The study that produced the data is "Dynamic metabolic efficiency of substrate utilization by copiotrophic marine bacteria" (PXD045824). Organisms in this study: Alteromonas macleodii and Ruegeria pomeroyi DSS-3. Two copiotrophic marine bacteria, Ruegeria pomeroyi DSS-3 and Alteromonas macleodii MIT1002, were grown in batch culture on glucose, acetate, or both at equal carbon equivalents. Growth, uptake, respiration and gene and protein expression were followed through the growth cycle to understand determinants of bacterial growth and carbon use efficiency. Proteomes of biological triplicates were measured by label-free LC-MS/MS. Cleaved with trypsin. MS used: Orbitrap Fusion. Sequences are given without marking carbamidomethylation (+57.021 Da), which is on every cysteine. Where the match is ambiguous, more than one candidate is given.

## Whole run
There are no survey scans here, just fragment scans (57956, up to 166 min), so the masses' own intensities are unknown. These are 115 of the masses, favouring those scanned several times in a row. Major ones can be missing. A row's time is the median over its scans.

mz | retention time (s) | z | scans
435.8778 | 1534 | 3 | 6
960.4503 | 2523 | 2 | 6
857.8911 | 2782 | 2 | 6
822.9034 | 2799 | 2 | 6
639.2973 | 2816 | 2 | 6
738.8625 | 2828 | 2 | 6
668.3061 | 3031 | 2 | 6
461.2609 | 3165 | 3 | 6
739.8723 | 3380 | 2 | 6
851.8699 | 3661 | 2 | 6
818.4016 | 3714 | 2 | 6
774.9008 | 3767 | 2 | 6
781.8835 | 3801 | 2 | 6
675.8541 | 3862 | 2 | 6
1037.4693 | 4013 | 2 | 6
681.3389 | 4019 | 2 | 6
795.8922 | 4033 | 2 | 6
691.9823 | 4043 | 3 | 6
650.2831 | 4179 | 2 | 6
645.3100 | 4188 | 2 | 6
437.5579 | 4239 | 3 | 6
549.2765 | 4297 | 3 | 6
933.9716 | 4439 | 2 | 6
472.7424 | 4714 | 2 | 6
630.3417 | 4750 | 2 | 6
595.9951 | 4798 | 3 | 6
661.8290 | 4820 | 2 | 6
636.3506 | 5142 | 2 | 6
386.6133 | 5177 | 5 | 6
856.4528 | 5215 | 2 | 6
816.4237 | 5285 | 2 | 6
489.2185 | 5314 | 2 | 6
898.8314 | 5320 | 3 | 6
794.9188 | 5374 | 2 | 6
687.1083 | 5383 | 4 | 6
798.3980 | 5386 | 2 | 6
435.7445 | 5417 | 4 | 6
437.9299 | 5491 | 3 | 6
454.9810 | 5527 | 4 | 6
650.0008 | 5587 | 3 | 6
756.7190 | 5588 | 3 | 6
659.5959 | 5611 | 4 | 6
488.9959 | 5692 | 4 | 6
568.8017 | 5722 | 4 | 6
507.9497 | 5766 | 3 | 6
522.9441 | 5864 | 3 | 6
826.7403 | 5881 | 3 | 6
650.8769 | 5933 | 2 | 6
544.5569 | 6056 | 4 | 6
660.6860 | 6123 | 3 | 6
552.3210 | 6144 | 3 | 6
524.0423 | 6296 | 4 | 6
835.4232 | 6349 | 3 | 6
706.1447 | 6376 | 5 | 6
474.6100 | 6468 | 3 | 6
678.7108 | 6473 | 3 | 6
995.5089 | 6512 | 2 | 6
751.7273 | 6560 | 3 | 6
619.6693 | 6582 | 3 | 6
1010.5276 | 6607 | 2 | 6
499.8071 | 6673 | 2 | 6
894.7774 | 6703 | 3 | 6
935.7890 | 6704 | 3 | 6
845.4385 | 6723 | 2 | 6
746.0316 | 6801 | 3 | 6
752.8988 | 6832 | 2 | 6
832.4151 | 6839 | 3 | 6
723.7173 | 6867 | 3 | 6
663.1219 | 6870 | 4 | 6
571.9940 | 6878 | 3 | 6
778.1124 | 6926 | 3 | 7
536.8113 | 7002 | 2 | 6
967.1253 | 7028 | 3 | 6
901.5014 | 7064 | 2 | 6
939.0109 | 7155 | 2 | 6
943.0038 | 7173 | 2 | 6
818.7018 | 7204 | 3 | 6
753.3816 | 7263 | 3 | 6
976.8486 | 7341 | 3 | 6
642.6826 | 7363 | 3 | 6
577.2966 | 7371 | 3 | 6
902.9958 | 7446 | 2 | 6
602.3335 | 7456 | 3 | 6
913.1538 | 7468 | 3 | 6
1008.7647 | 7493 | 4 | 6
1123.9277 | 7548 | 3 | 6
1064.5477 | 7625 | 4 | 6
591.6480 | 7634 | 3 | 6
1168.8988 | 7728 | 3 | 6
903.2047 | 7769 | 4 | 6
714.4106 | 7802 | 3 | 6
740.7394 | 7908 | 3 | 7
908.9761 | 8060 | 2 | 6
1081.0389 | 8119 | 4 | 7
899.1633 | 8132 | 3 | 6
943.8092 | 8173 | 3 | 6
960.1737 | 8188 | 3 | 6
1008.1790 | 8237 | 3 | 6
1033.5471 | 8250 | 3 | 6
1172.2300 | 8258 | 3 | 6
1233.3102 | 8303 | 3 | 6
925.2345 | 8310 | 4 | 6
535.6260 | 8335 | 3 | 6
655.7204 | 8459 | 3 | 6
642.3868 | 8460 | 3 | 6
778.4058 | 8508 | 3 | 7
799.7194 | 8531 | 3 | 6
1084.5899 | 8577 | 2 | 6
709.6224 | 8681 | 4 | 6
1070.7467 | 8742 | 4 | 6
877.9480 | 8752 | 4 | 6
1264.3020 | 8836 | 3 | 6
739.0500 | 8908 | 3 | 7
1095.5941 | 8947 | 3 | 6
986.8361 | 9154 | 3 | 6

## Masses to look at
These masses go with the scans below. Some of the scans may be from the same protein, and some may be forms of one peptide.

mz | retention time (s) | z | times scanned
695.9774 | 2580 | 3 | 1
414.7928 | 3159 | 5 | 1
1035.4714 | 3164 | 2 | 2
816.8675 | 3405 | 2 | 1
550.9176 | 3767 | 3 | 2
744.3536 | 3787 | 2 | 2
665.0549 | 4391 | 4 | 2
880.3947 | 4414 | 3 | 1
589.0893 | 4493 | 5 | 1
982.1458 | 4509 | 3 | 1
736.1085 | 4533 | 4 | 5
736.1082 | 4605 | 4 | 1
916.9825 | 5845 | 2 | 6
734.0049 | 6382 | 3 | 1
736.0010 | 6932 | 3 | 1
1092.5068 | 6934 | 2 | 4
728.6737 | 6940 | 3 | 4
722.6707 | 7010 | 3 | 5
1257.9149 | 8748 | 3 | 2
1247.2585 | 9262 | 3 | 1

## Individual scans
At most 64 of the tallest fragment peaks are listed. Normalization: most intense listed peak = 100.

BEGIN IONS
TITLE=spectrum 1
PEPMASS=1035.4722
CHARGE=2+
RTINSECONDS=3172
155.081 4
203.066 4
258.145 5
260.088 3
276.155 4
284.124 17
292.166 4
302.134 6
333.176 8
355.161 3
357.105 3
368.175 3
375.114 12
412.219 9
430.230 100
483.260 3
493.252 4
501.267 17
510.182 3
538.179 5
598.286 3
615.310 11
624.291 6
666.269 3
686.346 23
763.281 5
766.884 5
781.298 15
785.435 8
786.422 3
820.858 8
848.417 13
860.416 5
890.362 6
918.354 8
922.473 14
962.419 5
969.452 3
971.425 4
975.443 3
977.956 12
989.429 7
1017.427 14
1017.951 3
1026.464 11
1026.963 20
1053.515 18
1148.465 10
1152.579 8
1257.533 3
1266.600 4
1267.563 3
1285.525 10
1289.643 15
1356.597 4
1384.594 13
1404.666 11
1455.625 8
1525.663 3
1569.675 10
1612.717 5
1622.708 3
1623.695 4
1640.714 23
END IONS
Interpreted peaks: 276.155 = y2, 333.176 = y3, 430.230 = y4, 501.267 = y5, 615.310 = y6, 686.346 = y7, 922.473 = y9, 1053.515 = y10, 1152.579 = y11, 1289.643 = y12, 1404.666 = y13, 766.884 = y14^2, 848.417 = y15^2, 977.956 = y18^2, 203.066 = b2, 260.088 = b3, 375.114 = b4, 538.179 = b5, 666.269 = b6, 781.298 = b7, 918.354 = b8, 1017.427 = b9, 1148.465 = b10, 1285.525 = b11, 1384.594 = b12, 1455.625 = b13, 1569.675 = b14, 1640.714 = b15, 820.858 = b15^2, 962.419 = b18^2, 258.145 = y2-H2O, 412.219 = y4-H2O, 483.260 = y5-H2O, 598.286 = y6-NH3, 969.452 = y18-NH3^2, 357.105 = b4-H2O, 763.281 = b7-H2O, 1622.708 = b15-H2O, 1623.695 = b15-NH3, 510.182 = a5, 890.362 = a8, 989.429 = a9, 1257.533 = a11, 1356.597 = a12, 1612.717 = a15, 1026.464 = prec-H2O^2, 1026.963 = prec-NH3^2, 155.081 = PG internal, 284.124 = PGE internal, 292.166 = YK internal, 355.161 = APGE internal, 368.175 = HVM internal
Peptide call: DSGDYKDHVMHVANAPGEK 99%
Source protein: Branched-chain amino acid ABC transporter, periplasmic substrate-binding protein (SPO1939, Q5LS31)

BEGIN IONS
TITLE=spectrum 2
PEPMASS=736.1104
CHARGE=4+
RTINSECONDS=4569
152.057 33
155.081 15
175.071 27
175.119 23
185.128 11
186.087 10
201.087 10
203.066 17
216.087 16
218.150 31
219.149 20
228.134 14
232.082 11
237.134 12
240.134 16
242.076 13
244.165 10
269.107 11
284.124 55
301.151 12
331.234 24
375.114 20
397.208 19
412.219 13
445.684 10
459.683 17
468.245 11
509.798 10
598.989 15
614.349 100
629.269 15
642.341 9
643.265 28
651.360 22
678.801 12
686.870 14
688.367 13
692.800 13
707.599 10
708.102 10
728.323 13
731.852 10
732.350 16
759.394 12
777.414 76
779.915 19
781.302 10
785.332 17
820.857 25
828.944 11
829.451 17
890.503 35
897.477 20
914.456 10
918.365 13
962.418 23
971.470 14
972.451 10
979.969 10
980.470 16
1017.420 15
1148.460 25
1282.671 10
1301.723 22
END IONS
Compared with scan 1, the neutral mass is about 871.48 Da heavier. Shared peaks include that scan's b2, b4, b7, b8, b9, b10, b15^2 and b18^2. Shifted by that mass: scan 1's y4 to 1301.723 (y12 here).
Interpreted peaks: 218.150 = y2, 331.234 = y3, 614.349 = y6, 777.414 = y7, 890.503 = y8, 509.798 = y9^2, 1301.723 = y12, 651.360 = y12^2, 686.870 = y13^2, 828.944 = y16^2, 897.477 = y17^2, 642.341 = y18^3, 759.394 = y21^3, 203.066 = b2, 375.114 = b4, 781.302 = b7, 918.365 = b8, 459.683 = b8^2, 1017.420 = b9, 1148.460 = b10, 643.265 = b11^2, 692.800 = b12^2, 728.323 = b13^2, 785.332 = b14^2, 820.857 = b15^2, 962.418 = b18^2, 242.076 = b3-H2O, 175.071 = a2, 731.852 = prec-NH3^4, 155.081 = PG internal, 185.128 = LA internal, 186.087 = AN internal, 237.134 = HV internal, 269.107 = MH internal, 284.124 = PGE internal, 397.208 = PGEL internal, 412.219 = PGEK internal, 468.245 = PGELA internal, 688.367 = PGEKIY internal, 829.451 = y16^2 isotope
Peptide call: DSGDYKDHVMHVANAPGEKIYPGELAK 99%
Source protein: Branched-chain amino acid ABC transporter, periplasmic substrate-binding protein (SPO1939, Q5LS31)

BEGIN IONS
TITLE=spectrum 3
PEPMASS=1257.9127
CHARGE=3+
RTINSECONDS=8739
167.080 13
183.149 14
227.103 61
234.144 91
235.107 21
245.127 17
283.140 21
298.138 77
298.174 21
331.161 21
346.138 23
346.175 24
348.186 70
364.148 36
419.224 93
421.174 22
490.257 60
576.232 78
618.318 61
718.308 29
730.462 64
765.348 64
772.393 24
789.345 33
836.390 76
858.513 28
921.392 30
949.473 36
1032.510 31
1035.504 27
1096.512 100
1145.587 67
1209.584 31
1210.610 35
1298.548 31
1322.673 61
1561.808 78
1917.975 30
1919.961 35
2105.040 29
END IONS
Interpreted peaks: 234.144 = y2, 348.186 = y3, 419.224 = y4, 490.257 = y5, 618.318 = y6, 765.348 = y7, 836.390 = y8, 949.473 = y9, 1096.512 = y10, 1209.584 = y11, 1322.673 = y12, 235.107 = b2, 364.148 = b3, 331.161 = y3-NH3, 772.393 = y8-CH4SO, 1032.510 = y10-CH4SO, 1145.587 = y11-CH4SO, 346.138 = b3-H2O, 227.103 = PE internal, 245.127 = PF internal, 298.138 = PEA internal, 346.175 = PFT internal
Peptide call: FSEMVGGAFDSTSPFTPEAYDAAALIM(ox)LAM(ox)QAANSK 90%
Source protein: Branched-chain amino acid ABC transporter, periplasmic substrate-binding protein (SPO1939, Q5LS31)
Further peaks fit a co-eluting peptide: IPSLSVGEAVMQMELAGAPVLVFR/2 at m/z 1257.68, with 298.174 = b3, 730.462 = y6, 858.513 = y8, 1561.808 = y14, 1917.975 = y18

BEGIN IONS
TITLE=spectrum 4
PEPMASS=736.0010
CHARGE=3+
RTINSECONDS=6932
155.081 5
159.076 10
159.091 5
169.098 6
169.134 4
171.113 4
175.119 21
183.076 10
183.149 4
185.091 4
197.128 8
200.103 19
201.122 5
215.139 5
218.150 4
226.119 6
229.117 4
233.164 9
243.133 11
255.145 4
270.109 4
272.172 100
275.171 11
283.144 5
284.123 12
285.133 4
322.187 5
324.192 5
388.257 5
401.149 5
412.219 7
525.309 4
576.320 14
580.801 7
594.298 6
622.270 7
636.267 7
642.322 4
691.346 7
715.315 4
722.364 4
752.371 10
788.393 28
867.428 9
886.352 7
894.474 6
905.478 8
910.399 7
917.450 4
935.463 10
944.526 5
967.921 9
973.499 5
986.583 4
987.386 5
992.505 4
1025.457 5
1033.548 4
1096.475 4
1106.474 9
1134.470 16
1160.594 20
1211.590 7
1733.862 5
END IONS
Interpreted peaks: 218.150 = y2, 275.171 = y3, 388.257 = y4, 576.320 = y6, 691.346 = y7, 788.393 = y8, 935.463 = y9, 910.399 = y17^2, 967.921 = y18^2, 159.076 = b2, 886.352 = b9, 987.386 = b10, 1134.470 = b11, 636.267 = b12^2, 201.122 = y2-NH3, 917.450 = y9-H2O, 1106.474 = a11, 270.109 = PDG internal, 401.149 = PDGM internal
Peptide call: SAIDSGAFDTFHFPDGMIGAK and a sodium ion in place of a proton (+21.982 Da), position not fixed by the fragments 90%
Source protein: Branched-chain amino acid ABC transporter, periplasmic substrate-binding protein (SPO1939, Q5LS31)

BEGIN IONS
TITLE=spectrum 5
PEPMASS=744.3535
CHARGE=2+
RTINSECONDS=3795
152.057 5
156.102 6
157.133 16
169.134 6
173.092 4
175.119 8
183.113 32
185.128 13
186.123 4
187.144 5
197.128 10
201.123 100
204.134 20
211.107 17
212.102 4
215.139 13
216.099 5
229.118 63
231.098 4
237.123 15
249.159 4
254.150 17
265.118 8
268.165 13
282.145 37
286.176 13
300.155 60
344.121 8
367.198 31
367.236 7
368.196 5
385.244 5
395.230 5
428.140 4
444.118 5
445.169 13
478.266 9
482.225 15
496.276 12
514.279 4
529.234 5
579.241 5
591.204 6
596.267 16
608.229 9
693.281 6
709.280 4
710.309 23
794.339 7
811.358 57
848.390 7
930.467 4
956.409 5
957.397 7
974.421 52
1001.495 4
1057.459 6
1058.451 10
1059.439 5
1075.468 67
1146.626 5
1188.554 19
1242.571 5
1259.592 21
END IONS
Interpreted peaks: 204.134 = y2, 367.198 = y3, 482.225 = y4, 596.267 = y5, 710.309 = y6, 811.358 = y7, 974.421 = y8, 1075.468 = y9, 1188.554 = y10, 1259.592 = y11, 229.118 = b2, 300.155 = b3, 186.123 = y2-H2O, 579.241 = y5-NH3, 693.281 = y6-NH3, 956.409 = y8-H2O, 957.397 = y8-NH3, 1057.459 = y9-H2O, 1058.451 = y9-NH3, 529.234 = y9-H2O^2, 1242.571 = y11-NH3, 211.107 = b2-H2O, 282.145 = b3-H2O, 395.230 = b4-H2O, 496.276 = b5-H2O, 201.123 = a2, 157.133 = AL-CO internal, 185.128 = AL internal, 187.144 = LT-CO internal, 197.128 = LT-H2O internal, 215.139 = LT internal, 216.099 = TN internal, 237.123 = TY-CO internal, 265.118 = TY internal, 268.165 = ALT-H2O internal, 286.176 = ALT internal, 344.121 = NND internal, 385.244 = VALT internal, 445.169 = TNND internal
Peptide call: EVALTYTNNDYGK 99%
Source protein: Branched-chain amino acid ABC transporter, periplasmic substrate-binding protein (SPO1939, Q5LS31)

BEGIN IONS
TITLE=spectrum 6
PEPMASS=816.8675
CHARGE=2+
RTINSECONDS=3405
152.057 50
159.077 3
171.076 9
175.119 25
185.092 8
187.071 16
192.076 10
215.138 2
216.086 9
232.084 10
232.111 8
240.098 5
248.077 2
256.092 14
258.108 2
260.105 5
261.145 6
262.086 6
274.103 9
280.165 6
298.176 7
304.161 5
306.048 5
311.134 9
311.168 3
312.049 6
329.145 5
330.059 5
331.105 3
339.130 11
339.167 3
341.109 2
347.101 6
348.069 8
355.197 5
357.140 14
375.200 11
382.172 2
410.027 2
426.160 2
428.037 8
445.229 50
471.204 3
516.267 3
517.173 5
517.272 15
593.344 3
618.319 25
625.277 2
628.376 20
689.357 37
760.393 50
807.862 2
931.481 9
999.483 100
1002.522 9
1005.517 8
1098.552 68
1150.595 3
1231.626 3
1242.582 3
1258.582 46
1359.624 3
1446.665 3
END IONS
Interpreted peaks: 175.119 = y1, 304.161 = y2, 375.200 = y3, 517.272 = y5, 618.319 = y6, 689.357 = y7, 760.393 = y8, 999.483 = y11, 1098.552 = y12, 1258.582 = y13, 1359.624 = y14, 1446.665 = y15, 187.071 = b2, 274.103 = b3, 256.092 = b3-H2O, 357.140 = b4-H2O, 517.173 = b5-H2O, 159.077 = a2, 807.862 = prec-H2O^2, 232.111 = CV-CO internal, 240.098 = D(-h2o)AA internal, 260.105 = CV internal, 262.086 = TC internal, 311.134 = D(-h2o)AAA internal, 339.167 = VD(-h2o)AA internal
Peptide call: ADSTCVD(-h2o)AAAATAAAER 85%
Source protein: Branched-chain amino acid ABC transporter, periplasmic substrate-binding protein (SPO1939, Q5LS31)

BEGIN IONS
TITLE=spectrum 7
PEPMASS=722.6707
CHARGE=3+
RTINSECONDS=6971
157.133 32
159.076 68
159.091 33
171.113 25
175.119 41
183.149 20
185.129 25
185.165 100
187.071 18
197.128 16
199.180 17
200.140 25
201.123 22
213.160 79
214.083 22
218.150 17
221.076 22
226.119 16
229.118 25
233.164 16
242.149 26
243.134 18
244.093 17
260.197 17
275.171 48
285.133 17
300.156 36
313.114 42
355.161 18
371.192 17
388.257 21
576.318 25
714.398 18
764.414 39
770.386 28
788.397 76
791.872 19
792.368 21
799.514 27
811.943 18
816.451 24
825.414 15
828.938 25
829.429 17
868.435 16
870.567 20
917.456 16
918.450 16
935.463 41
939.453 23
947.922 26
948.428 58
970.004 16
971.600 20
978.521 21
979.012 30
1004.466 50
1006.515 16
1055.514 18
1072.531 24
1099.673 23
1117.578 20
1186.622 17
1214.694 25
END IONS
Compared with scan 4, this peptide measures about 39.99 Da lighter. The peaks in common include that scan's b2, y2, y3, y4, y6, y8 and y9. Moved by the same mass, divided by the ion's charge: scan 4's y18^2 to 947.922.
Interpreted peaks: 218.150 = y2, 275.171 = y3, 388.257 = y4, 576.318 = y6, 788.397 = y8, 935.463 = y9, 1072.531 = y10, 791.872 = y14^2, 947.922 = y18^2, 1004.466 = y19^2, 159.076 = b2, 200.140 = y2-H2O, 201.123 = y2-NH3, 770.386 = y8-H2O, 917.456 = y9-H2O, 242.149 = IGA internal, 313.114 = D(-h2o)SGA internal, 355.161 = ID(-h2o)SG internal, 792.368 = y14^2 isotope, 948.428 = y18^2 isotope
Peptide call: SAID(-h2o)SGAFDTFHFPDGMIGAK 70% / SAIDS(-h2o)GAFDTFHFPDGMIGAK 10% / SAIDSGAFD(-h2o)TFHFPDGMIGAK 5%
Source protein: Branched-chain amino acid ABC transporter, periplasmic substrate-binding protein (SPO1939, Q5LS31)

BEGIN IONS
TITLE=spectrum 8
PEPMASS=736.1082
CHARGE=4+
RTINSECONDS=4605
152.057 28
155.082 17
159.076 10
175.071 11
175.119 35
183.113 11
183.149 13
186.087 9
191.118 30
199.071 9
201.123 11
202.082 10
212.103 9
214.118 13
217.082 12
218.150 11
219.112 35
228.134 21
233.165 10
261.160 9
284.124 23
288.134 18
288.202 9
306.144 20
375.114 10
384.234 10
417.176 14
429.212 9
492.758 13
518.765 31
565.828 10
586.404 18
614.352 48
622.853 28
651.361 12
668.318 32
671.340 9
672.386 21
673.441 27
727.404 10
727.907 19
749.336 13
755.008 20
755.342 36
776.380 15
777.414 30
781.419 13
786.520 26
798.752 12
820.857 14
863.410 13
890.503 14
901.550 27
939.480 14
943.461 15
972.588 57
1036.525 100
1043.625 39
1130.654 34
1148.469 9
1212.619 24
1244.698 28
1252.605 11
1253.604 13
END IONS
Same precursor as scan 2. The peaks in common include scan 2's b4, b10, b15^2, y2, y6, y7, y8 and y12^2.
Interpreted peaks: 218.150 = y2, 614.352 = y6, 777.414 = y7, 890.503 = y8, 651.361 = y12^2, 671.340 = y24^4, 375.114 = b4, 1148.469 = b10, 820.857 = b15^2, 201.123 = y2-NH3, 175.071 = a2
Peptide call: DSGDYKDHVMHVANAPGEKIYPGELAK 90%
Source protein: Branched-chain amino acid ABC transporter, periplasmic substrate-binding protein (SPO1939, Q5LS31)
Further peaks fit a co-eluting peptide: FASEPGTIGYICR/2 at m/z 735.85, with 175.119 = y1, 219.112 = b2, 306.144 = b3, 668.318 = y5, 1036.525 = y9, 1252.605 = y11

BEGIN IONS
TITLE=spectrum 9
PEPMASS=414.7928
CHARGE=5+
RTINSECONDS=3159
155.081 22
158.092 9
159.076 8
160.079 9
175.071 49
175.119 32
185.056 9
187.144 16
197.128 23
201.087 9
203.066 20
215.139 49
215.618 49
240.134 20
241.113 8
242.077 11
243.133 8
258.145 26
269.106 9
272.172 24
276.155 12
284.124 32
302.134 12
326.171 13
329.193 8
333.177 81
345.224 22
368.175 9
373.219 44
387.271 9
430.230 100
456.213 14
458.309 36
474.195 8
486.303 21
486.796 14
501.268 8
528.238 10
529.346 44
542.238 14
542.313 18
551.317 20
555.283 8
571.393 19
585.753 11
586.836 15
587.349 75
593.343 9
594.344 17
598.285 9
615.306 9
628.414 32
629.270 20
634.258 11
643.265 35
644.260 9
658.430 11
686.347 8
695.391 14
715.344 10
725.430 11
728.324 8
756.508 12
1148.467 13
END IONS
Same neutral mass as scan 1, in a different charge state and at about the same time. Shared peaks include that scan's b2, b10, y2, y3, y4, y5, y6 and y7.
Interpreted peaks: 276.155 = y2, 333.177 = y3, 430.230 = y4, 215.618 = y4^2, 501.268 = y5, 615.306 = y6, 686.347 = y7, 203.066 = b2, 1148.467 = b10, 643.265 = b11^2, 728.324 = b13^2, 258.145 = y2-H2O, 598.285 = y6-NH3, 185.056 = b2-H2O, 242.077 = b3-H2O, 634.258 = b11-H2O^2, 175.071 = a2, 284.124 = PGE internal, 368.175 = HVM internal
Peptide call: DSGDYKDHVMHVANAPGEK 99%
Source protein: Branched-chain amino acid ABC transporter, periplasmic substrate-binding protein (SPO1939, Q5LS31)

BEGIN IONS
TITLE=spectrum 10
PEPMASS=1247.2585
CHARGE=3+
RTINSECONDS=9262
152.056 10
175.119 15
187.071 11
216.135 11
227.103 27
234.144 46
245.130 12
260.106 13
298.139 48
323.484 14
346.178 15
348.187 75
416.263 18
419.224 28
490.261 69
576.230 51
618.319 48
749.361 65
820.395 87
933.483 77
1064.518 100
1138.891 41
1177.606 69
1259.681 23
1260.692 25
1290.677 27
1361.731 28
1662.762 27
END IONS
Against scan 3, this peptide measures about 31.96 Da lighter. Recurring here: that scan's y2, y3, y4, y5 and y6. Moved by the same mass: scan 3's y11 to 1177.606.
Interpreted peaks: 234.144 = y2, 348.187 = y3, 419.224 = y4, 490.261 = y5, 618.319 = y6, 749.361 = y7, 820.395 = y8, 933.483 = y9, 1064.518 = y10, 1177.606 = y11, 1290.677 = y12, 1361.731 = y13, 216.135 = y2-H2O, 187.071 = DA internal, 227.103 = PE internal, 245.130 = PF internal, 260.106 = MQ internal, 298.139 = PEA internal, 346.178 = PFT internal, 576.230 = PEAYD internal
Peptide call: FSEMVGGAFDSTSPFTPEAYDAAALIMLAMQAANSK 90%
Source protein: Branched-chain amino acid ABC transporter, periplasmic substrate-binding protein (SPO1939, Q5LS31)

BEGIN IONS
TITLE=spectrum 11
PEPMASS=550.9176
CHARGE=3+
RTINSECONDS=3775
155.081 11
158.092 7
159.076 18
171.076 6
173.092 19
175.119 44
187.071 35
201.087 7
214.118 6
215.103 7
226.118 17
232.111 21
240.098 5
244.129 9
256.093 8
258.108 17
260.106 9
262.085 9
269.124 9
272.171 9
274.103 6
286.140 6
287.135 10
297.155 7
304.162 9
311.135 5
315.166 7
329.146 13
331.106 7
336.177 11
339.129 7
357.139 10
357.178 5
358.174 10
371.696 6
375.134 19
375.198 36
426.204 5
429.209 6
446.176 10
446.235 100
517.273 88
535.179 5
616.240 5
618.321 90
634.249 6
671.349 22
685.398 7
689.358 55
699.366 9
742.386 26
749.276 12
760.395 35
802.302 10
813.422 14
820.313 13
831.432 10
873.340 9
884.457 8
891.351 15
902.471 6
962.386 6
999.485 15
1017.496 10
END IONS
Compared with scan 6, the neutral mass is about 18.01 Da heavier. The peaks in common include scan 6's b3, y1, y2, y3, y5, y6, y7 and y8. Moved by the same mass: that scan's y11 to 1017.496.
Interpreted peaks: 175.119 = y1, 304.162 = y2, 375.198 = y3, 446.235 = y4, 517.273 = y5, 618.321 = y6, 689.358 = y7, 760.395 = y8, 831.432 = y9, 902.471 = y10, 1017.496 = y11, 187.071 = b2, 274.103 = b3, 535.179 = b5, 634.249 = b6, 749.276 = b7, 820.313 = b8, 891.351 = b9, 962.386 = b10, 158.092 = y1-NH3, 287.135 = y2-NH3, 358.174 = y3-NH3, 429.209 = y4-NH3, 671.349 = y7-H2O, 336.177 = y7-H2O^2, 742.386 = y8-H2O, 371.696 = y8-H2O^2, 813.422 = y9-H2O, 884.457 = y10-H2O, 999.485 = y11-H2O, 256.093 = b3-H2O, 357.139 = b4-H2O, 616.240 = b6-H2O, 802.302 = b8-H2O, 873.340 = b9-H2O, 159.076 = a2, 155.081 = AT-H2O internal, 173.092 = AT internal, 201.087 = AE internal, 214.118 = AAA internal, 215.103 = VD internal, 226.118 = AAT-H2O internal, 232.111 = CV-CO internal, 244.129 = AAT internal, 258.108 = DAA internal, 260.106 = CV internal, 262.085 = TC internal, 286.140 = VDA internal, 315.166 = AAAT internal, 329.146 = DAAA internal, 357.178 = VDAA internal, 375.134 = CVD internal
Peptide call: ADSTCVDAAAATAAAER 99%
Source protein: Branched-chain amino acid ABC transporter, periplasmic substrate-binding protein (SPO1939, Q5LS31)

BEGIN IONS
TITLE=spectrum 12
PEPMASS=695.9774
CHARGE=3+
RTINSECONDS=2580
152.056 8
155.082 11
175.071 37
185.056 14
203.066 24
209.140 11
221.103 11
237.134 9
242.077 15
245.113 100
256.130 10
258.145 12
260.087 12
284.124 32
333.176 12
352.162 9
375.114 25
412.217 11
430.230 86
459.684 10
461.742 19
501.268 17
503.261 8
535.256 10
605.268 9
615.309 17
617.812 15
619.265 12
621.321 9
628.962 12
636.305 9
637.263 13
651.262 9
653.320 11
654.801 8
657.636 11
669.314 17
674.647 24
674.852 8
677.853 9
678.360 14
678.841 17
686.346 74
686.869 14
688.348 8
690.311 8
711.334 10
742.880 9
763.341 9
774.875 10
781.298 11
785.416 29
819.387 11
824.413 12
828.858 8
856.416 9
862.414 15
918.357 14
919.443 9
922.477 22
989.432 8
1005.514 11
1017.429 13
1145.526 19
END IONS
Against scan 1, this peptide measures about 15.98 Da heavier. Recurring here: that scan's b8, b9, y3, y4, y5, y6, y7 and y9. Moved by the same mass, divided by the ion's charge: scan 1's b15^2 to 828.858, y14^2 to 774.875, y15^2 to 856.416.
Interpreted peaks: 333.176 = y3, 430.230 = y4, 501.268 = y5, 615.309 = y6, 686.346 = y7, 785.416 = y8, 922.477 = y9, 461.742 = y9^2, 535.256 = y10^2, 653.320 = y12^2, 774.875 = y14^2, 856.416 = y15^2, 657.636 = y18^3, 203.066 = b2, 260.087 = b3, 375.114 = b4, 781.298 = b7, 918.357 = b8, 459.684 = b8^2, 1017.429 = b9, 651.262 = b11^2, 828.858 = b15^2, 258.145 = y2-H2O, 412.217 = y4-H2O, 669.314 = y7-NH3, 1005.514 = y10-CH4SO, 503.261 = y10-CH4SO^2, 621.321 = y12-CH4SO^2, 742.880 = y14-CH4SO^2, 824.413 = y15-CH4SO^2, 185.056 = b2-H2O, 242.077 = b3-H2O, 175.071 = a2, 989.432 = a9, 674.647 = prec-CH4SO^3, 690.311 = prec-NH3^3, 155.082 = PG internal, 209.140 = HV-CO internal, 237.134 = HV internal, 284.124 = PGE internal, 352.162 = DHV internal
Peptide call: DSGDYKDHVM(ox)HVANAPGEK 90%
Source protein: Branched-chain amino acid ABC transporter, periplasmic substrate-binding protein (SPO1939, Q5LS31)

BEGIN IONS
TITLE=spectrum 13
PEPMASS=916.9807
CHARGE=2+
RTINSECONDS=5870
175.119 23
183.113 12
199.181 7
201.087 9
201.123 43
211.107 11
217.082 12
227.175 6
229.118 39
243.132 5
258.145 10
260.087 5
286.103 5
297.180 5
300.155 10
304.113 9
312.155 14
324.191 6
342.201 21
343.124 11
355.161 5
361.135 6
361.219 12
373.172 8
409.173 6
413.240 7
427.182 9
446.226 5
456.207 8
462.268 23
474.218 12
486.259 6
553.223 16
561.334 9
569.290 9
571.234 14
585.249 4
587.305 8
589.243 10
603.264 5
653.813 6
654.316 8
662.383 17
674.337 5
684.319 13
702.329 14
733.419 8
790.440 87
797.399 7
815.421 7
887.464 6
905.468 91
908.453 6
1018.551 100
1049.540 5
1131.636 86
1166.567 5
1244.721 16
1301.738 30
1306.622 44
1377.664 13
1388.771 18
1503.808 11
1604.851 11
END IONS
Interpreted peaks: 175.119 = y1, 361.219 = y3, 462.268 = y4, 561.334 = y5, 662.383 = y6, 733.419 = y7, 790.440 = y8, 905.468 = y9, 1018.551 = y10, 1131.636 = y11, 1244.721 = y12, 1301.738 = y13, 1388.771 = y14, 1503.808 = y15, 1604.851 = y16, 229.118 = b2, 589.243 = b6, 702.329 = b7, 815.421 = b8, 887.464 = y9-H2O, 211.107 = b2-H2O, 312.155 = b3-H2O, 427.182 = b4-H2O, 571.234 = b6-H2O, 684.319 = b7-H2O, 797.399 = b8-H2O, 201.123 = a2, 674.337 = a7, 199.181 = LL-CO internal, 217.082 = TD internal, 227.175 = LL internal, 258.145 = SGL internal, 260.087 = DSG internal, 286.103 = TDS-H2O internal, 304.113 = TDS internal, 342.201 = LLD internal, 361.135 = TDSG internal, 373.172 = DSGL internal
Peptide call: EVTDSGLLLDGATVTSVR 99%
Source protein: Branched-chain amino acid ABC transporter, periplasmic substrate-binding protein (SPO1939, Q5LS31)

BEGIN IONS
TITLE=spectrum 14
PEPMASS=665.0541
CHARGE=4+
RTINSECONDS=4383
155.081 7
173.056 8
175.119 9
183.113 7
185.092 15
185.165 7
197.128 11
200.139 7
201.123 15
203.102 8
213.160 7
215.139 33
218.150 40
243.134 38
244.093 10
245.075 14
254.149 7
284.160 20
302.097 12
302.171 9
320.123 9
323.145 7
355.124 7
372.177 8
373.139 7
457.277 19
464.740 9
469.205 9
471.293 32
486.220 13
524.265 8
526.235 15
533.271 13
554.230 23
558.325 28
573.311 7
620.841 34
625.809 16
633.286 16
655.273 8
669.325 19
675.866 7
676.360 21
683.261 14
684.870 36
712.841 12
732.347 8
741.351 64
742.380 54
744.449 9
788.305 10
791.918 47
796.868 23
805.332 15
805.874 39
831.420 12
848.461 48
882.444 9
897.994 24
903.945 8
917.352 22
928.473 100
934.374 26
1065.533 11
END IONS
Interpreted peaks: 218.150 = y2, 471.293 = y5, 558.325 = y6, 831.420 = y9, 928.473 = y10, 464.740 = y10^2, 1065.533 = y11, 533.271 = y11^2, 625.809 = y13^2, 669.325 = y14^2, 712.841 = y15^2, 741.351 = y16^2, 805.874 = y17^2, 243.134 = b2, 372.177 = b3, 486.220 = b4, 633.286 = b5, 805.332 = b7, 934.374 = b8, 200.139 = y2-H2O, 201.123 = y2-NH3, 524.265 = y11-H2O^2, 732.347 = y16-H2O^2, 796.868 = y17-H2O^2, 788.305 = b7-NH3, 917.352 = b8-NH3, 215.139 = a2, 155.081 = PG internal, 173.056 = GD internal, 185.092 = SP internal, 244.093 = EN internal, 245.075 = DE internal, 254.149 = PGV internal, 302.097 = GDE internal, 320.123 = FGD internal, 323.145 = GQH internal
Peptide call: LEENFGDEIEGSSGQHPGTDSPGVAK 99%
Source protein: Branched-chain amino acid ABC transporter, periplasmic substrate-binding protein (SPO1939, Q5LS31)

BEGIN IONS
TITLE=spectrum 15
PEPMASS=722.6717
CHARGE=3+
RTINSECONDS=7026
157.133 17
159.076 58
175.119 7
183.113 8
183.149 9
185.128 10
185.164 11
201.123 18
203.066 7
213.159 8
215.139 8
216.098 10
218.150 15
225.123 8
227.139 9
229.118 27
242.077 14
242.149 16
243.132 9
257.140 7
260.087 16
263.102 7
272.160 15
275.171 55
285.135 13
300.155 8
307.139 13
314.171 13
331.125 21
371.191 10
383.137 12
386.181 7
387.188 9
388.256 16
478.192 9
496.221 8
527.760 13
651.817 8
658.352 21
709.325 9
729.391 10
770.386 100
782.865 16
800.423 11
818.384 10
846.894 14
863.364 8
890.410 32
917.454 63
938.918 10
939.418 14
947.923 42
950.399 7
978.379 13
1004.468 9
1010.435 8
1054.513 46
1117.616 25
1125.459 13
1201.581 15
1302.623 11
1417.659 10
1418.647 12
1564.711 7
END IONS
Relative to scan 4, this peptide measures about 39.99 Da lighter. Shared peaks include scan 4's b2, y2, y3 and y4. Shifted by that mass, divided by the ion's charge: that scan's y17^2 to 890.410, y18^2 to 947.923.
Interpreted peaks: 218.150 = y2, 275.171 = y3, 388.256 = y4, 770.386 = y8, 917.454 = y9, 1054.513 = y10, 527.760 = y10^2, 1201.581 = y11, 1302.623 = y12, 651.817 = y12^2, 1417.659 = y13, 709.325 = y13^2, 1564.711 = y14, 782.865 = y14^2, 818.384 = y15^2, 846.894 = y16^2, 890.410 = y17^2, 947.923 = y18^2, 1004.468 = y19^2, 159.076 = b2, 272.160 = b3, 387.188 = b4, 201.123 = y2-NH3, 938.918 = y18-H2O^2, 939.418 = y18-NH3^2, 157.133 = AI-CO internal, 185.128 = AI internal, 203.066 = DS internal, 216.098 = SGA internal, 229.118 = ID internal, 242.077 = DSG-H2O internal, 242.149 = IGA internal, 257.140 = FH-CO internal, 260.087 = DSG internal, 263.102 = FD internal, 285.135 = FH internal, 300.155 = AID internal, 331.125 = DSGA internal, 383.137 = PD(-h2o)GM internal, 386.181 = TFH internal, 496.221 = PD(-h2o)GMI internal
Peptide call: SAIDSGAFDTFHFPD(-h2o)GMIGAK 85%
Source protein: Branched-chain amino acid ABC transporter, periplasmic substrate-binding protein (SPO1939, Q5LS31)

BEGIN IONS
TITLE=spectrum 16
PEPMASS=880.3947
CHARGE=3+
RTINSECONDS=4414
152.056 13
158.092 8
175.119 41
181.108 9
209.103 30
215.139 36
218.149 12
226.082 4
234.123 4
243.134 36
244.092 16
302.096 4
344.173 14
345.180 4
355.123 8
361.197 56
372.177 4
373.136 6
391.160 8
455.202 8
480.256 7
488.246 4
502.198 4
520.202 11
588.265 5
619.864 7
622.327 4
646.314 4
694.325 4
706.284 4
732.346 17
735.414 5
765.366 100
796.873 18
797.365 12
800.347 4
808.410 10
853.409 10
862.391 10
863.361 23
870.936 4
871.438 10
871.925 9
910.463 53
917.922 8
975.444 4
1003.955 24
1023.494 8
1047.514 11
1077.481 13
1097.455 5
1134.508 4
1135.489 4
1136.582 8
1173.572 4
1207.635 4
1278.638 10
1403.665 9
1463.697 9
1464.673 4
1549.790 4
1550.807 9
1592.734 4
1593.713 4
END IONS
Interpreted peaks: 218.149 = y2, 910.463 = y10, 1047.514 = y11, 1463.697 = y16, 732.346 = y16^2, 1592.734 = y17, 796.873 = y17^2, 853.409 = y18^2, 917.922 = y19^2, 975.444 = y20^2, 1003.955 = y21^2, 1077.481 = y22^2, 1134.508 = y23^2, 243.134 = b2, 372.177 = b3, 215.139 = a2, 302.096 = GDE internal, 355.123 = EEN-H2O internal, 373.136 = EEN internal, 391.160 = ENF internal, 520.202 = EENF internal
Peptide call: LEENFGDEIEGSSGQHPGTD(-h2o)SPGVAK 25% / LEENFGDEIEGSSGQHPGT(-h2o)DSPGVAK 10%
Source protein: Branched-chain amino acid ABC transporter, periplasmic substrate-binding protein (SPO1939, Q5LS31), if the peptide is right

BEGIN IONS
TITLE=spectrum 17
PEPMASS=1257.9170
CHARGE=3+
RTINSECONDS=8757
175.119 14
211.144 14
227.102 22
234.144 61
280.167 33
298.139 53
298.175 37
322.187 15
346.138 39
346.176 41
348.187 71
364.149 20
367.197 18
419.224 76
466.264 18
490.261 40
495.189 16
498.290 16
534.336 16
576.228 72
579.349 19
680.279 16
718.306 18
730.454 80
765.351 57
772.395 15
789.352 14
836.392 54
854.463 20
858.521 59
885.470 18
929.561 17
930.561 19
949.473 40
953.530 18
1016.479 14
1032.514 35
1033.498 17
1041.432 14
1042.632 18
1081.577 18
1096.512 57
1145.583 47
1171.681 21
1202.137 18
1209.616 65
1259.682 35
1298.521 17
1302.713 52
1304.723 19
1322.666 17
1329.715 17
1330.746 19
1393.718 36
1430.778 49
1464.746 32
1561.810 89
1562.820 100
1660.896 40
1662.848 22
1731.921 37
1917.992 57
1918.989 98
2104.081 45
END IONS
Same precursor as scan 3 and at about the same time. Recurring here: that scan's y3, y4, y5, y7, y8, y9, y10 and y12.
Interpreted peaks: 234.144 = y2, 348.187 = y3, 419.224 = y4, 490.261 = y5, 765.351 = y7, 836.392 = y8, 949.473 = y9, 1096.512 = y10, 1322.666 = y12, 1393.718 = y13, 1464.746 = y14, 364.149 = b3, 495.189 = b4, 1041.432 = b10, 772.395 = y8-CH4SO, 1032.514 = y10-CH4SO, 1329.715 = y13-CH4SO, 346.138 = b3-H2O, 1298.521 = b13-H2O, 298.139 = PEA internal, 346.176 = PFT internal, 576.228 = PEAYD internal
Peptide call: FSEMVGGAFDSTSPFTPEAYDAAALIM(ox)LAM(ox)QAANSK 90%
Source protein: Branched-chain amino acid ABC transporter, periplasmic substrate-binding protein (SPO1939, Q5LS31)
Further peaks fit a co-eluting peptide: IPSLSVGEAVMQMELAGAPVLVFR/2 at m/z 1257.68, with 175.119 = y1, 211.144 = b2, 298.175 = b3, 322.187 = y2, 498.290 = b5, 534.336 = y4, 730.454 = y6, 854.463 = b9, 858.521 = y8, 953.530 = b10, 1042.632 = y10, 1171.681 = y11, 1302.713 = y12, 1430.778 = y13, 1561.810 = y14, 1660.896 = y15, 1731.921 = y16, 1917.992 = y18, 2104.081 = y20

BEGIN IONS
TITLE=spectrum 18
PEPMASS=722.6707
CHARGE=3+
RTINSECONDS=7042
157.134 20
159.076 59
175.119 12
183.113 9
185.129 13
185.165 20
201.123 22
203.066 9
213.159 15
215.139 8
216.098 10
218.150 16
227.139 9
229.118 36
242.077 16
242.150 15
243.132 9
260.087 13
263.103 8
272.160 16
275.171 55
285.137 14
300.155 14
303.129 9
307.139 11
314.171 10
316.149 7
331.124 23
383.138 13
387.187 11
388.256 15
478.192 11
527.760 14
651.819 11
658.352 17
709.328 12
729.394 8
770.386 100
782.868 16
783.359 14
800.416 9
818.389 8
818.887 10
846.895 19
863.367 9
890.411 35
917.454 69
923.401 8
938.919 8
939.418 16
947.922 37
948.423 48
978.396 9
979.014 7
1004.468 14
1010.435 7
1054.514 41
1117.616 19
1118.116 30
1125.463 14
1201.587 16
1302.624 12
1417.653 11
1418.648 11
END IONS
The same precursor as scan 15 and at about the same time. Recurring here: that scan's y13, y13^2, y14^2, y15^2, y16^2, y17^2, y18^2 and y19^2.
Interpreted peaks: 218.150 = y2, 275.171 = y3, 388.256 = y4, 770.386 = y8, 917.454 = y9, 1054.514 = y10, 527.760 = y10^2, 1201.587 = y11, 1302.624 = y12, 651.819 = y12^2, 1417.653 = y13, 709.328 = y13^2, 782.868 = y14^2, 818.389 = y15^2, 846.895 = y16^2, 890.411 = y17^2, 947.922 = y18^2, 1004.468 = y19^2, 159.076 = b2, 272.160 = b3, 387.187 = b4, 201.123 = y2-NH3, 938.919 = y18-H2O^2, 939.418 = y18-NH3^2, 157.134 = AI-CO internal, 185.129 = AI internal, 203.066 = DS internal, 216.098 = SGA internal, 229.118 = ID internal, 242.077 = DSG-H2O internal, 242.150 = IGA internal, 260.087 = DSG internal, 263.103 = FD internal, 285.137 = FH internal, 300.155 = AID internal, 316.149 = IDS internal, 331.124 = DSGA internal, 383.138 = PD(-h2o)GM internal, 818.887 = y15^2 isotope, 948.423 = y18^2 isotope, 1418.648 = y13 isotope
Peptide call: SAIDSGAFDTFHFPD(-h2o)GMIGAK 85%
Source protein: Branched-chain amino acid ABC transporter, periplasmic substrate-binding protein (SPO1939, Q5LS31)

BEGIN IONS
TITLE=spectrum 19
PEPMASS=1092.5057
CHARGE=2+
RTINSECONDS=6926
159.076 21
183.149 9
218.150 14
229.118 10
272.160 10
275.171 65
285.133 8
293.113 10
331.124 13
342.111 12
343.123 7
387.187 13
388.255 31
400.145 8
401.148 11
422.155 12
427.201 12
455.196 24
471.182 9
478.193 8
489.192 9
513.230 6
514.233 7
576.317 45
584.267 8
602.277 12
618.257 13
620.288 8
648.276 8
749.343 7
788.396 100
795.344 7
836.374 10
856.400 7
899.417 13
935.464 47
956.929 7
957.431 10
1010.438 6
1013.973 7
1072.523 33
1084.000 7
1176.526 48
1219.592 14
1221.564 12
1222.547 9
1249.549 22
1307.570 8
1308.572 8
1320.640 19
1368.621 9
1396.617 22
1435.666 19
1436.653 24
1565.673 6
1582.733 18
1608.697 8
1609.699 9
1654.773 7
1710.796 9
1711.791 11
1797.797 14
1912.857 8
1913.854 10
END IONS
Relative to scan 15, this peptide measures about 18.00 Da heavier. The peaks in common include scan 15's b2, b3, b4, y2, y3 and y4. Shifted by that mass: scan 15's y8 to 788.396, y9 to 935.464, y10 to 1072.523, y11 to 1219.592, y12 to 1320.640.
Interpreted peaks: 218.150 = y2, 275.171 = y3, 388.255 = y4, 576.317 = y6, 788.396 = y8, 935.464 = y9, 1072.523 = y10, 1219.592 = y11, 1320.640 = y12, 1435.666 = y13, 1582.733 = y14, 1710.796 = y16, 899.417 = y17^2, 1912.857 = y18, 956.929 = y18^2, 159.076 = b2, 272.160 = b3, 387.187 = b4, 602.277 = b7, 749.343 = b8, 1249.549 = b12, 1396.617 = b13, 1608.697 = b15, 513.230 = b6-H2O, 584.267 = b7-H2O, 1368.621 = a13, 1084.000 = prec-NH3^2, 229.118 = ID internal, 285.133 = FH internal, 331.124 = DSGA internal, 401.148 = PDGM internal, 514.233 = PDGMI internal, 957.431 = y18^2 isotope, 1609.699 = b15 isotope, 1711.791 = y16 isotope, 1913.854 = y18 isotope
Peptide call: SAIDSGAFDTFHFPDGMIGAK 99%
Source protein: Branched-chain amino acid ABC transporter, periplasmic substrate-binding protein (SPO1939, Q5LS31)

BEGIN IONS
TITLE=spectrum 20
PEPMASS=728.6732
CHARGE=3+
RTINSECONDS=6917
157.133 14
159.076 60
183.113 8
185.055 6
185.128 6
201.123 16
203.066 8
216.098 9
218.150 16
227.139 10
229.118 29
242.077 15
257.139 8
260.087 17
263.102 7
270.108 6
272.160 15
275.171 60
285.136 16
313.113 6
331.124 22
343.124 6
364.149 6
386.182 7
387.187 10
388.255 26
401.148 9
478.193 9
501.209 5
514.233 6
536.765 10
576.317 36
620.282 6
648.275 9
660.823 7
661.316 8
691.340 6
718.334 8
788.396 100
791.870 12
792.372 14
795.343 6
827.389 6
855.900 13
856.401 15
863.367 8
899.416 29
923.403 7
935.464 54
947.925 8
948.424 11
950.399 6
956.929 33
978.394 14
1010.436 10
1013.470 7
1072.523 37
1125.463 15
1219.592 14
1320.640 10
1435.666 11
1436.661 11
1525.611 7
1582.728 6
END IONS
The same neutral mass as scan 19, in a different charge state and at about the same time. The peaks in common include scan 19's y9, y10, y11, y12, y13, y14, y17^2 and y18^2.
Interpreted peaks: 218.150 = y2, 275.171 = y3, 388.255 = y4, 576.317 = y6, 691.340 = y7, 788.396 = y8, 935.464 = y9, 1072.523 = y10, 536.765 = y10^2, 1219.592 = y11, 1320.640 = y12, 660.823 = y12^2, 1435.666 = y13, 718.334 = y13^2, 1582.728 = y14, 791.870 = y14^2, 827.389 = y15^2, 855.900 = y16^2, 899.416 = y17^2, 956.929 = y18^2, 1013.470 = y19^2, 159.076 = b2, 272.160 = b3, 387.187 = b4, 201.123 = y2-NH3, 947.925 = y18-H2O^2, 948.424 = y18-NH3^2, 157.133 = AI-CO internal, 185.055 = DS-H2O internal, 185.128 = AI internal, 203.066 = DS internal, 216.098 = SGA internal, 229.118 = ID internal, 242.077 = DSG-H2O internal, 257.139 = FH-CO internal, 260.087 = DSG internal, 263.102 = FD internal, 270.108 = PDG internal, 285.136 = FH internal, 331.124 = DSGA internal, 364.149 = FDT internal, 386.182 = TFH internal, 401.148 = PDGM internal, 501.209 = DTFH internal, 514.233 = PDGMI internal, 792.372 = y14^2 isotope, 856.401 = y16^2 isotope, 1436.661 = y13 isotope
Peptide call: SAIDSGAFDTFHFPDGMIGAK 99%
Source protein: Branched-chain amino acid ABC transporter, periplasmic substrate-binding protein (SPO1939, Q5LS31)

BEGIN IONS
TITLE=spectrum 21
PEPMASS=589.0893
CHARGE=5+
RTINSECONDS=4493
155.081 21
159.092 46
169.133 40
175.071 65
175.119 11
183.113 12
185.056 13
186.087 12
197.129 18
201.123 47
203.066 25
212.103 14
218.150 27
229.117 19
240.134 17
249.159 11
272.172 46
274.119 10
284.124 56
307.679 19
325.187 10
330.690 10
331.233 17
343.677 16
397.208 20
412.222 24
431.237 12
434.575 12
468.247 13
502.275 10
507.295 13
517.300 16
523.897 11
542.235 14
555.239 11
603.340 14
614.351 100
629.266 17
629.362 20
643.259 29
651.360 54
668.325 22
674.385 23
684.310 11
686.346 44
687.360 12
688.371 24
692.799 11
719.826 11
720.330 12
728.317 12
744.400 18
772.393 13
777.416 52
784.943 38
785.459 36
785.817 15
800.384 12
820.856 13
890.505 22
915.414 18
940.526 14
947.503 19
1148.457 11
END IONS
The same neutral mass as scan 2, at another charge. Recurring here: that scan's b13^2, b15^2, y2, y3, y6, y7, y8 and y12^2.
Interpreted peaks: 218.150 = y2, 331.233 = y3, 517.300 = y5, 614.351 = y6, 307.679 = y6^2, 777.416 = y7, 890.505 = y8, 651.360 = y12^2, 434.575 = y12^3, 203.066 = b2, 1148.457 = b10, 643.259 = b11^2, 692.799 = b12^2, 728.317 = b13^2, 523.897 = b14^3, 820.856 = b15^2, 201.123 = y2-NH3, 185.056 = b2-H2O, 175.071 = a2, 284.124 = PGE internal, 397.208 = PGEL internal, 412.222 = PGEK internal, 468.247 = PGELA internal, 688.371 = PGEKIY internal
Peptide call: DSGDYKDHVMHVANAPGEKIYPGELAK 99%
Source protein: Branched-chain amino acid ABC transporter, periplasmic substrate-binding protein (SPO1939, Q5LS31)

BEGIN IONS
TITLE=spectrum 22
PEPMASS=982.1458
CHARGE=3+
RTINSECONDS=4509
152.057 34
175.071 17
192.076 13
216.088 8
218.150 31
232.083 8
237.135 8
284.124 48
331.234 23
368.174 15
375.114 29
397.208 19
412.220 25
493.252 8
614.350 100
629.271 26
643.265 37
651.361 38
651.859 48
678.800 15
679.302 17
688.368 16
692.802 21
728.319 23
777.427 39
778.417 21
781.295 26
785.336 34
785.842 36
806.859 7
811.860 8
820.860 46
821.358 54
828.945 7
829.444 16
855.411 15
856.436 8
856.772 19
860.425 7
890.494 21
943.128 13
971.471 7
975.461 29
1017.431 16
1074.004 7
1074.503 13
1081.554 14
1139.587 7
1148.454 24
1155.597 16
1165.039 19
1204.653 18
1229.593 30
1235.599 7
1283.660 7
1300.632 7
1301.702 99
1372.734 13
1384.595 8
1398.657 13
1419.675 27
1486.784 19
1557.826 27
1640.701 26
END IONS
Interpreted peaks: 218.150 = y2, 331.234 = y3, 614.350 = y6, 890.494 = y8, 1204.653 = y11, 1301.702 = y12, 651.361 = y12^2, 1372.734 = y13, 1486.784 = y14, 1557.826 = y15, 828.945 = y16^2, 375.114 = b4, 781.295 = b7, 1017.431 = b9, 1148.454 = b10, 643.265 = b11^2, 1384.595 = b12, 692.802 = b12^2, 728.319 = b13^2, 785.336 = b14^2, 1640.701 = b15, 820.860 = b15^2, 811.860 = b15-H2O^2, 1074.004 = b20-H2O^2, 1074.503 = b20-NH3^2, 175.071 = a2, 975.461 = prec-NH3^3, 237.135 = HV internal, 284.124 = PGE internal, 368.174 = HVM internal, 397.208 = PGEL internal, 412.220 = PGEK internal, 688.368 = PGEKIY internal, 651.859 = y12^2 isotope, 785.842 = b14^2 isotope, 821.358 = b15^2 isotope, 829.444 = y16^2 isotope
Peptide call: DSGDYKDHVMHVANAPGEKIYPGELAK picked at isotope +3 99%
Source protein: Branched-chain amino acid ABC transporter, periplasmic substrate-binding protein (SPO1939, Q5LS31)

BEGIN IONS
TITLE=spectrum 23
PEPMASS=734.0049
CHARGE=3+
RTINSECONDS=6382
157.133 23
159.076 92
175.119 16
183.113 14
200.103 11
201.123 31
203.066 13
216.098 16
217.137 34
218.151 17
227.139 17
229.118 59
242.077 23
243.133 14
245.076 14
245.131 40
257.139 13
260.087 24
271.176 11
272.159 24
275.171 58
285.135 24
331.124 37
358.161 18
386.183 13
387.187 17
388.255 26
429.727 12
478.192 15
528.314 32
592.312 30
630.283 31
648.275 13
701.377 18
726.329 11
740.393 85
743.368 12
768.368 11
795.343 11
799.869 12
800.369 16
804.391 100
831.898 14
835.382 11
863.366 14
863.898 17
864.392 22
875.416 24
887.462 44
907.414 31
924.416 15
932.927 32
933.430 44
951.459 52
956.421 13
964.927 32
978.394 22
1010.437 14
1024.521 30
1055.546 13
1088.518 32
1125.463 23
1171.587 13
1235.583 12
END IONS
Relative to scan 20, the neutral mass is about 16.00 Da heavier. The peaks in common include scan 20's b2, b3, b4, y2, y3 and y4. Moved by the same mass: that scan's y6 to 592.312, y8 to 804.391, y9 to 951.459, y10 to 1088.518, y11 to 1235.583.
Interpreted peaks: 218.151 = y2, 275.171 = y3, 388.255 = y4, 592.312 = y6, 804.391 = y8, 951.459 = y9, 1088.518 = y10, 1235.583 = y11, 726.329 = y13^2, 799.869 = y14^2, 835.382 = y15^2, 863.898 = y16^2, 907.414 = y17^2, 964.927 = y18^2, 159.076 = b2, 272.159 = b3, 387.187 = b4, 201.123 = y2-NH3, 528.314 = y6-CH4SO, 740.393 = y8-CH4SO, 887.462 = y9-CH4SO, 1024.521 = y10-CH4SO, 1171.587 = y11-CH4SO, 831.898 = y16-CH4SO^2, 875.416 = y17-CH4SO^2, 932.927 = y18-CH4SO^2, 956.421 = y18-NH3^2, 216.098 = SGA internal, 242.077 = DSG-H2O internal, 260.087 = DSG internal, 331.124 = DSGA internal, 386.183 = TFH internal, 800.369 = y14^2 isotope, 864.392 = y16^2 isotope, 933.430 = y18-CH4SO^2 isotope
Peptide call: SAIDSGAFDTFHFPDGM(ox)IGAK 99%
Source protein: Branched-chain amino acid ABC transporter, periplasmic substrate-binding protein (SPO1939, Q5LS31)

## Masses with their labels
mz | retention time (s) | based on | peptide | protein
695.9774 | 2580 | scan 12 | DSGDYKDHVM(ox)HVANAPGEK | Branched-chain amino acid ABC transporter, periplasmic substrate-binding protein (Q5LS31)
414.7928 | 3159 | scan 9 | DSGDYKDHVMHVANAPGEK | Branched-chain amino acid ABC transporter, periplasmic substrate-binding protein (Q5LS31)
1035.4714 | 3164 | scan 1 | DSGDYKDHVMHVANAPGEK | Branched-chain amino acid ABC transporter, periplasmic substrate-binding protein (Q5LS31)
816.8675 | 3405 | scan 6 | ADSTCVD(-h2o)AAAATAAAER | Branched-chain amino acid ABC transporter, periplasmic substrate-binding protein (Q5LS31)
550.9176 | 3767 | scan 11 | ADSTCVDAAAATAAAER | Branched-chain amino acid ABC transporter, periplasmic substrate-binding protein (Q5LS31)
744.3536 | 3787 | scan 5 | EVALTYTNNDYGK | Branched-chain amino acid ABC transporter, periplasmic substrate-binding protein (Q5LS31)
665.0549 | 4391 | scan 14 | LEENFGDEIEGSSGQHPGTDSPGVAK | Branched-chain amino acid ABC transporter, periplasmic substrate-binding protein (Q5LS31)
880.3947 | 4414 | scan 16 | LEENFGDEIEGSSGQHPGTD(-h2o)SPGVAK (only a guess) | Branched-chain amino acid ABC transporter, periplasmic substrate-binding protein (Q5LS31), if the peptide is right
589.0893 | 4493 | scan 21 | DSGDYKDHVMHVANAPGEKIYPGELAK | Branched-chain amino acid ABC transporter, periplasmic substrate-binding protein (Q5LS31)
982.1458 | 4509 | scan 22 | DSGDYKDHVMHVANAPGEKIYPGELAK picked at isotope +3 | Branched-chain amino acid ABC transporter, periplasmic substrate-binding protein (Q5LS31)
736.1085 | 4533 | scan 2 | DSGDYKDHVMHVANAPGEKIYPGELAK | Branched-chain amino acid ABC transporter, periplasmic substrate-binding protein (Q5LS31)
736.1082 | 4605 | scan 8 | DSGDYKDHVMHVANAPGEKIYPGELAK | Branched-chain amino acid ABC transporter, periplasmic substrate-binding protein (Q5LS31)
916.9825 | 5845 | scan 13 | EVTDSGLLLDGATVTSVR | Branched-chain amino acid ABC transporter, periplasmic substrate-binding protein (Q5LS31)
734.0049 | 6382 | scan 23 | SAIDSGAFDTFHFPDGM(ox)IGAK | Branched-chain amino acid ABC transporter, periplasmic substrate-binding protein (Q5LS31)
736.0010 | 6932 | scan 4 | SAIDSGAFDTFHFPDGMIGAK with a sodium ion in place of a proton (+21.982 Da); the site is not settled | Branched-chain amino acid ABC transporter, periplasmic substrate-binding protein (Q5LS31)
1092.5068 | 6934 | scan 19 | SAIDSGAFDTFHFPDGMIGAK | Branched-chain amino acid ABC transporter, periplasmic substrate-binding protein (Q5LS31)
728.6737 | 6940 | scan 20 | SAIDSGAFDTFHFPDGMIGAK | Branched-chain amino acid ABC transporter, periplasmic substrate-binding protein (Q5LS31)
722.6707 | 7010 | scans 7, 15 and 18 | SAIDSGAFDTFHFPD(-h2o)GMIGAK | Branched-chain amino acid ABC transporter, periplasmic substrate-binding protein (Q5LS31)
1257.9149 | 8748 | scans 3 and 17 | FSEMVGGAFDSTSPFTPEAYDAAALIM(ox)LAM(ox)QAANSK | Branched-chain amino acid ABC transporter, periplasmic substrate-binding protein (Q5LS31)
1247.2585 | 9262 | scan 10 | FSEMVGGAFDSTSPFTPEAYDAAALIMLAMQAANSK | Branched-chain amino acid ABC transporter, periplasmic substrate-binding protein (Q5LS31)

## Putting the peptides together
- Scans 1, 2, 3, 4, 5, 6, 7, 8, 9, 10, 11, 12, 13, 14, 15, 17, 18, 19, 20, 21, 22 and 23: 8 peptides of Branched-chain amino acid ABC transporter, periplasmic substrate-binding protein (SPO1939, Q5LS31). These scans cover residues 56-90, 168-180 and 241-350 of its 397 residues. Scan 16 may belong here too.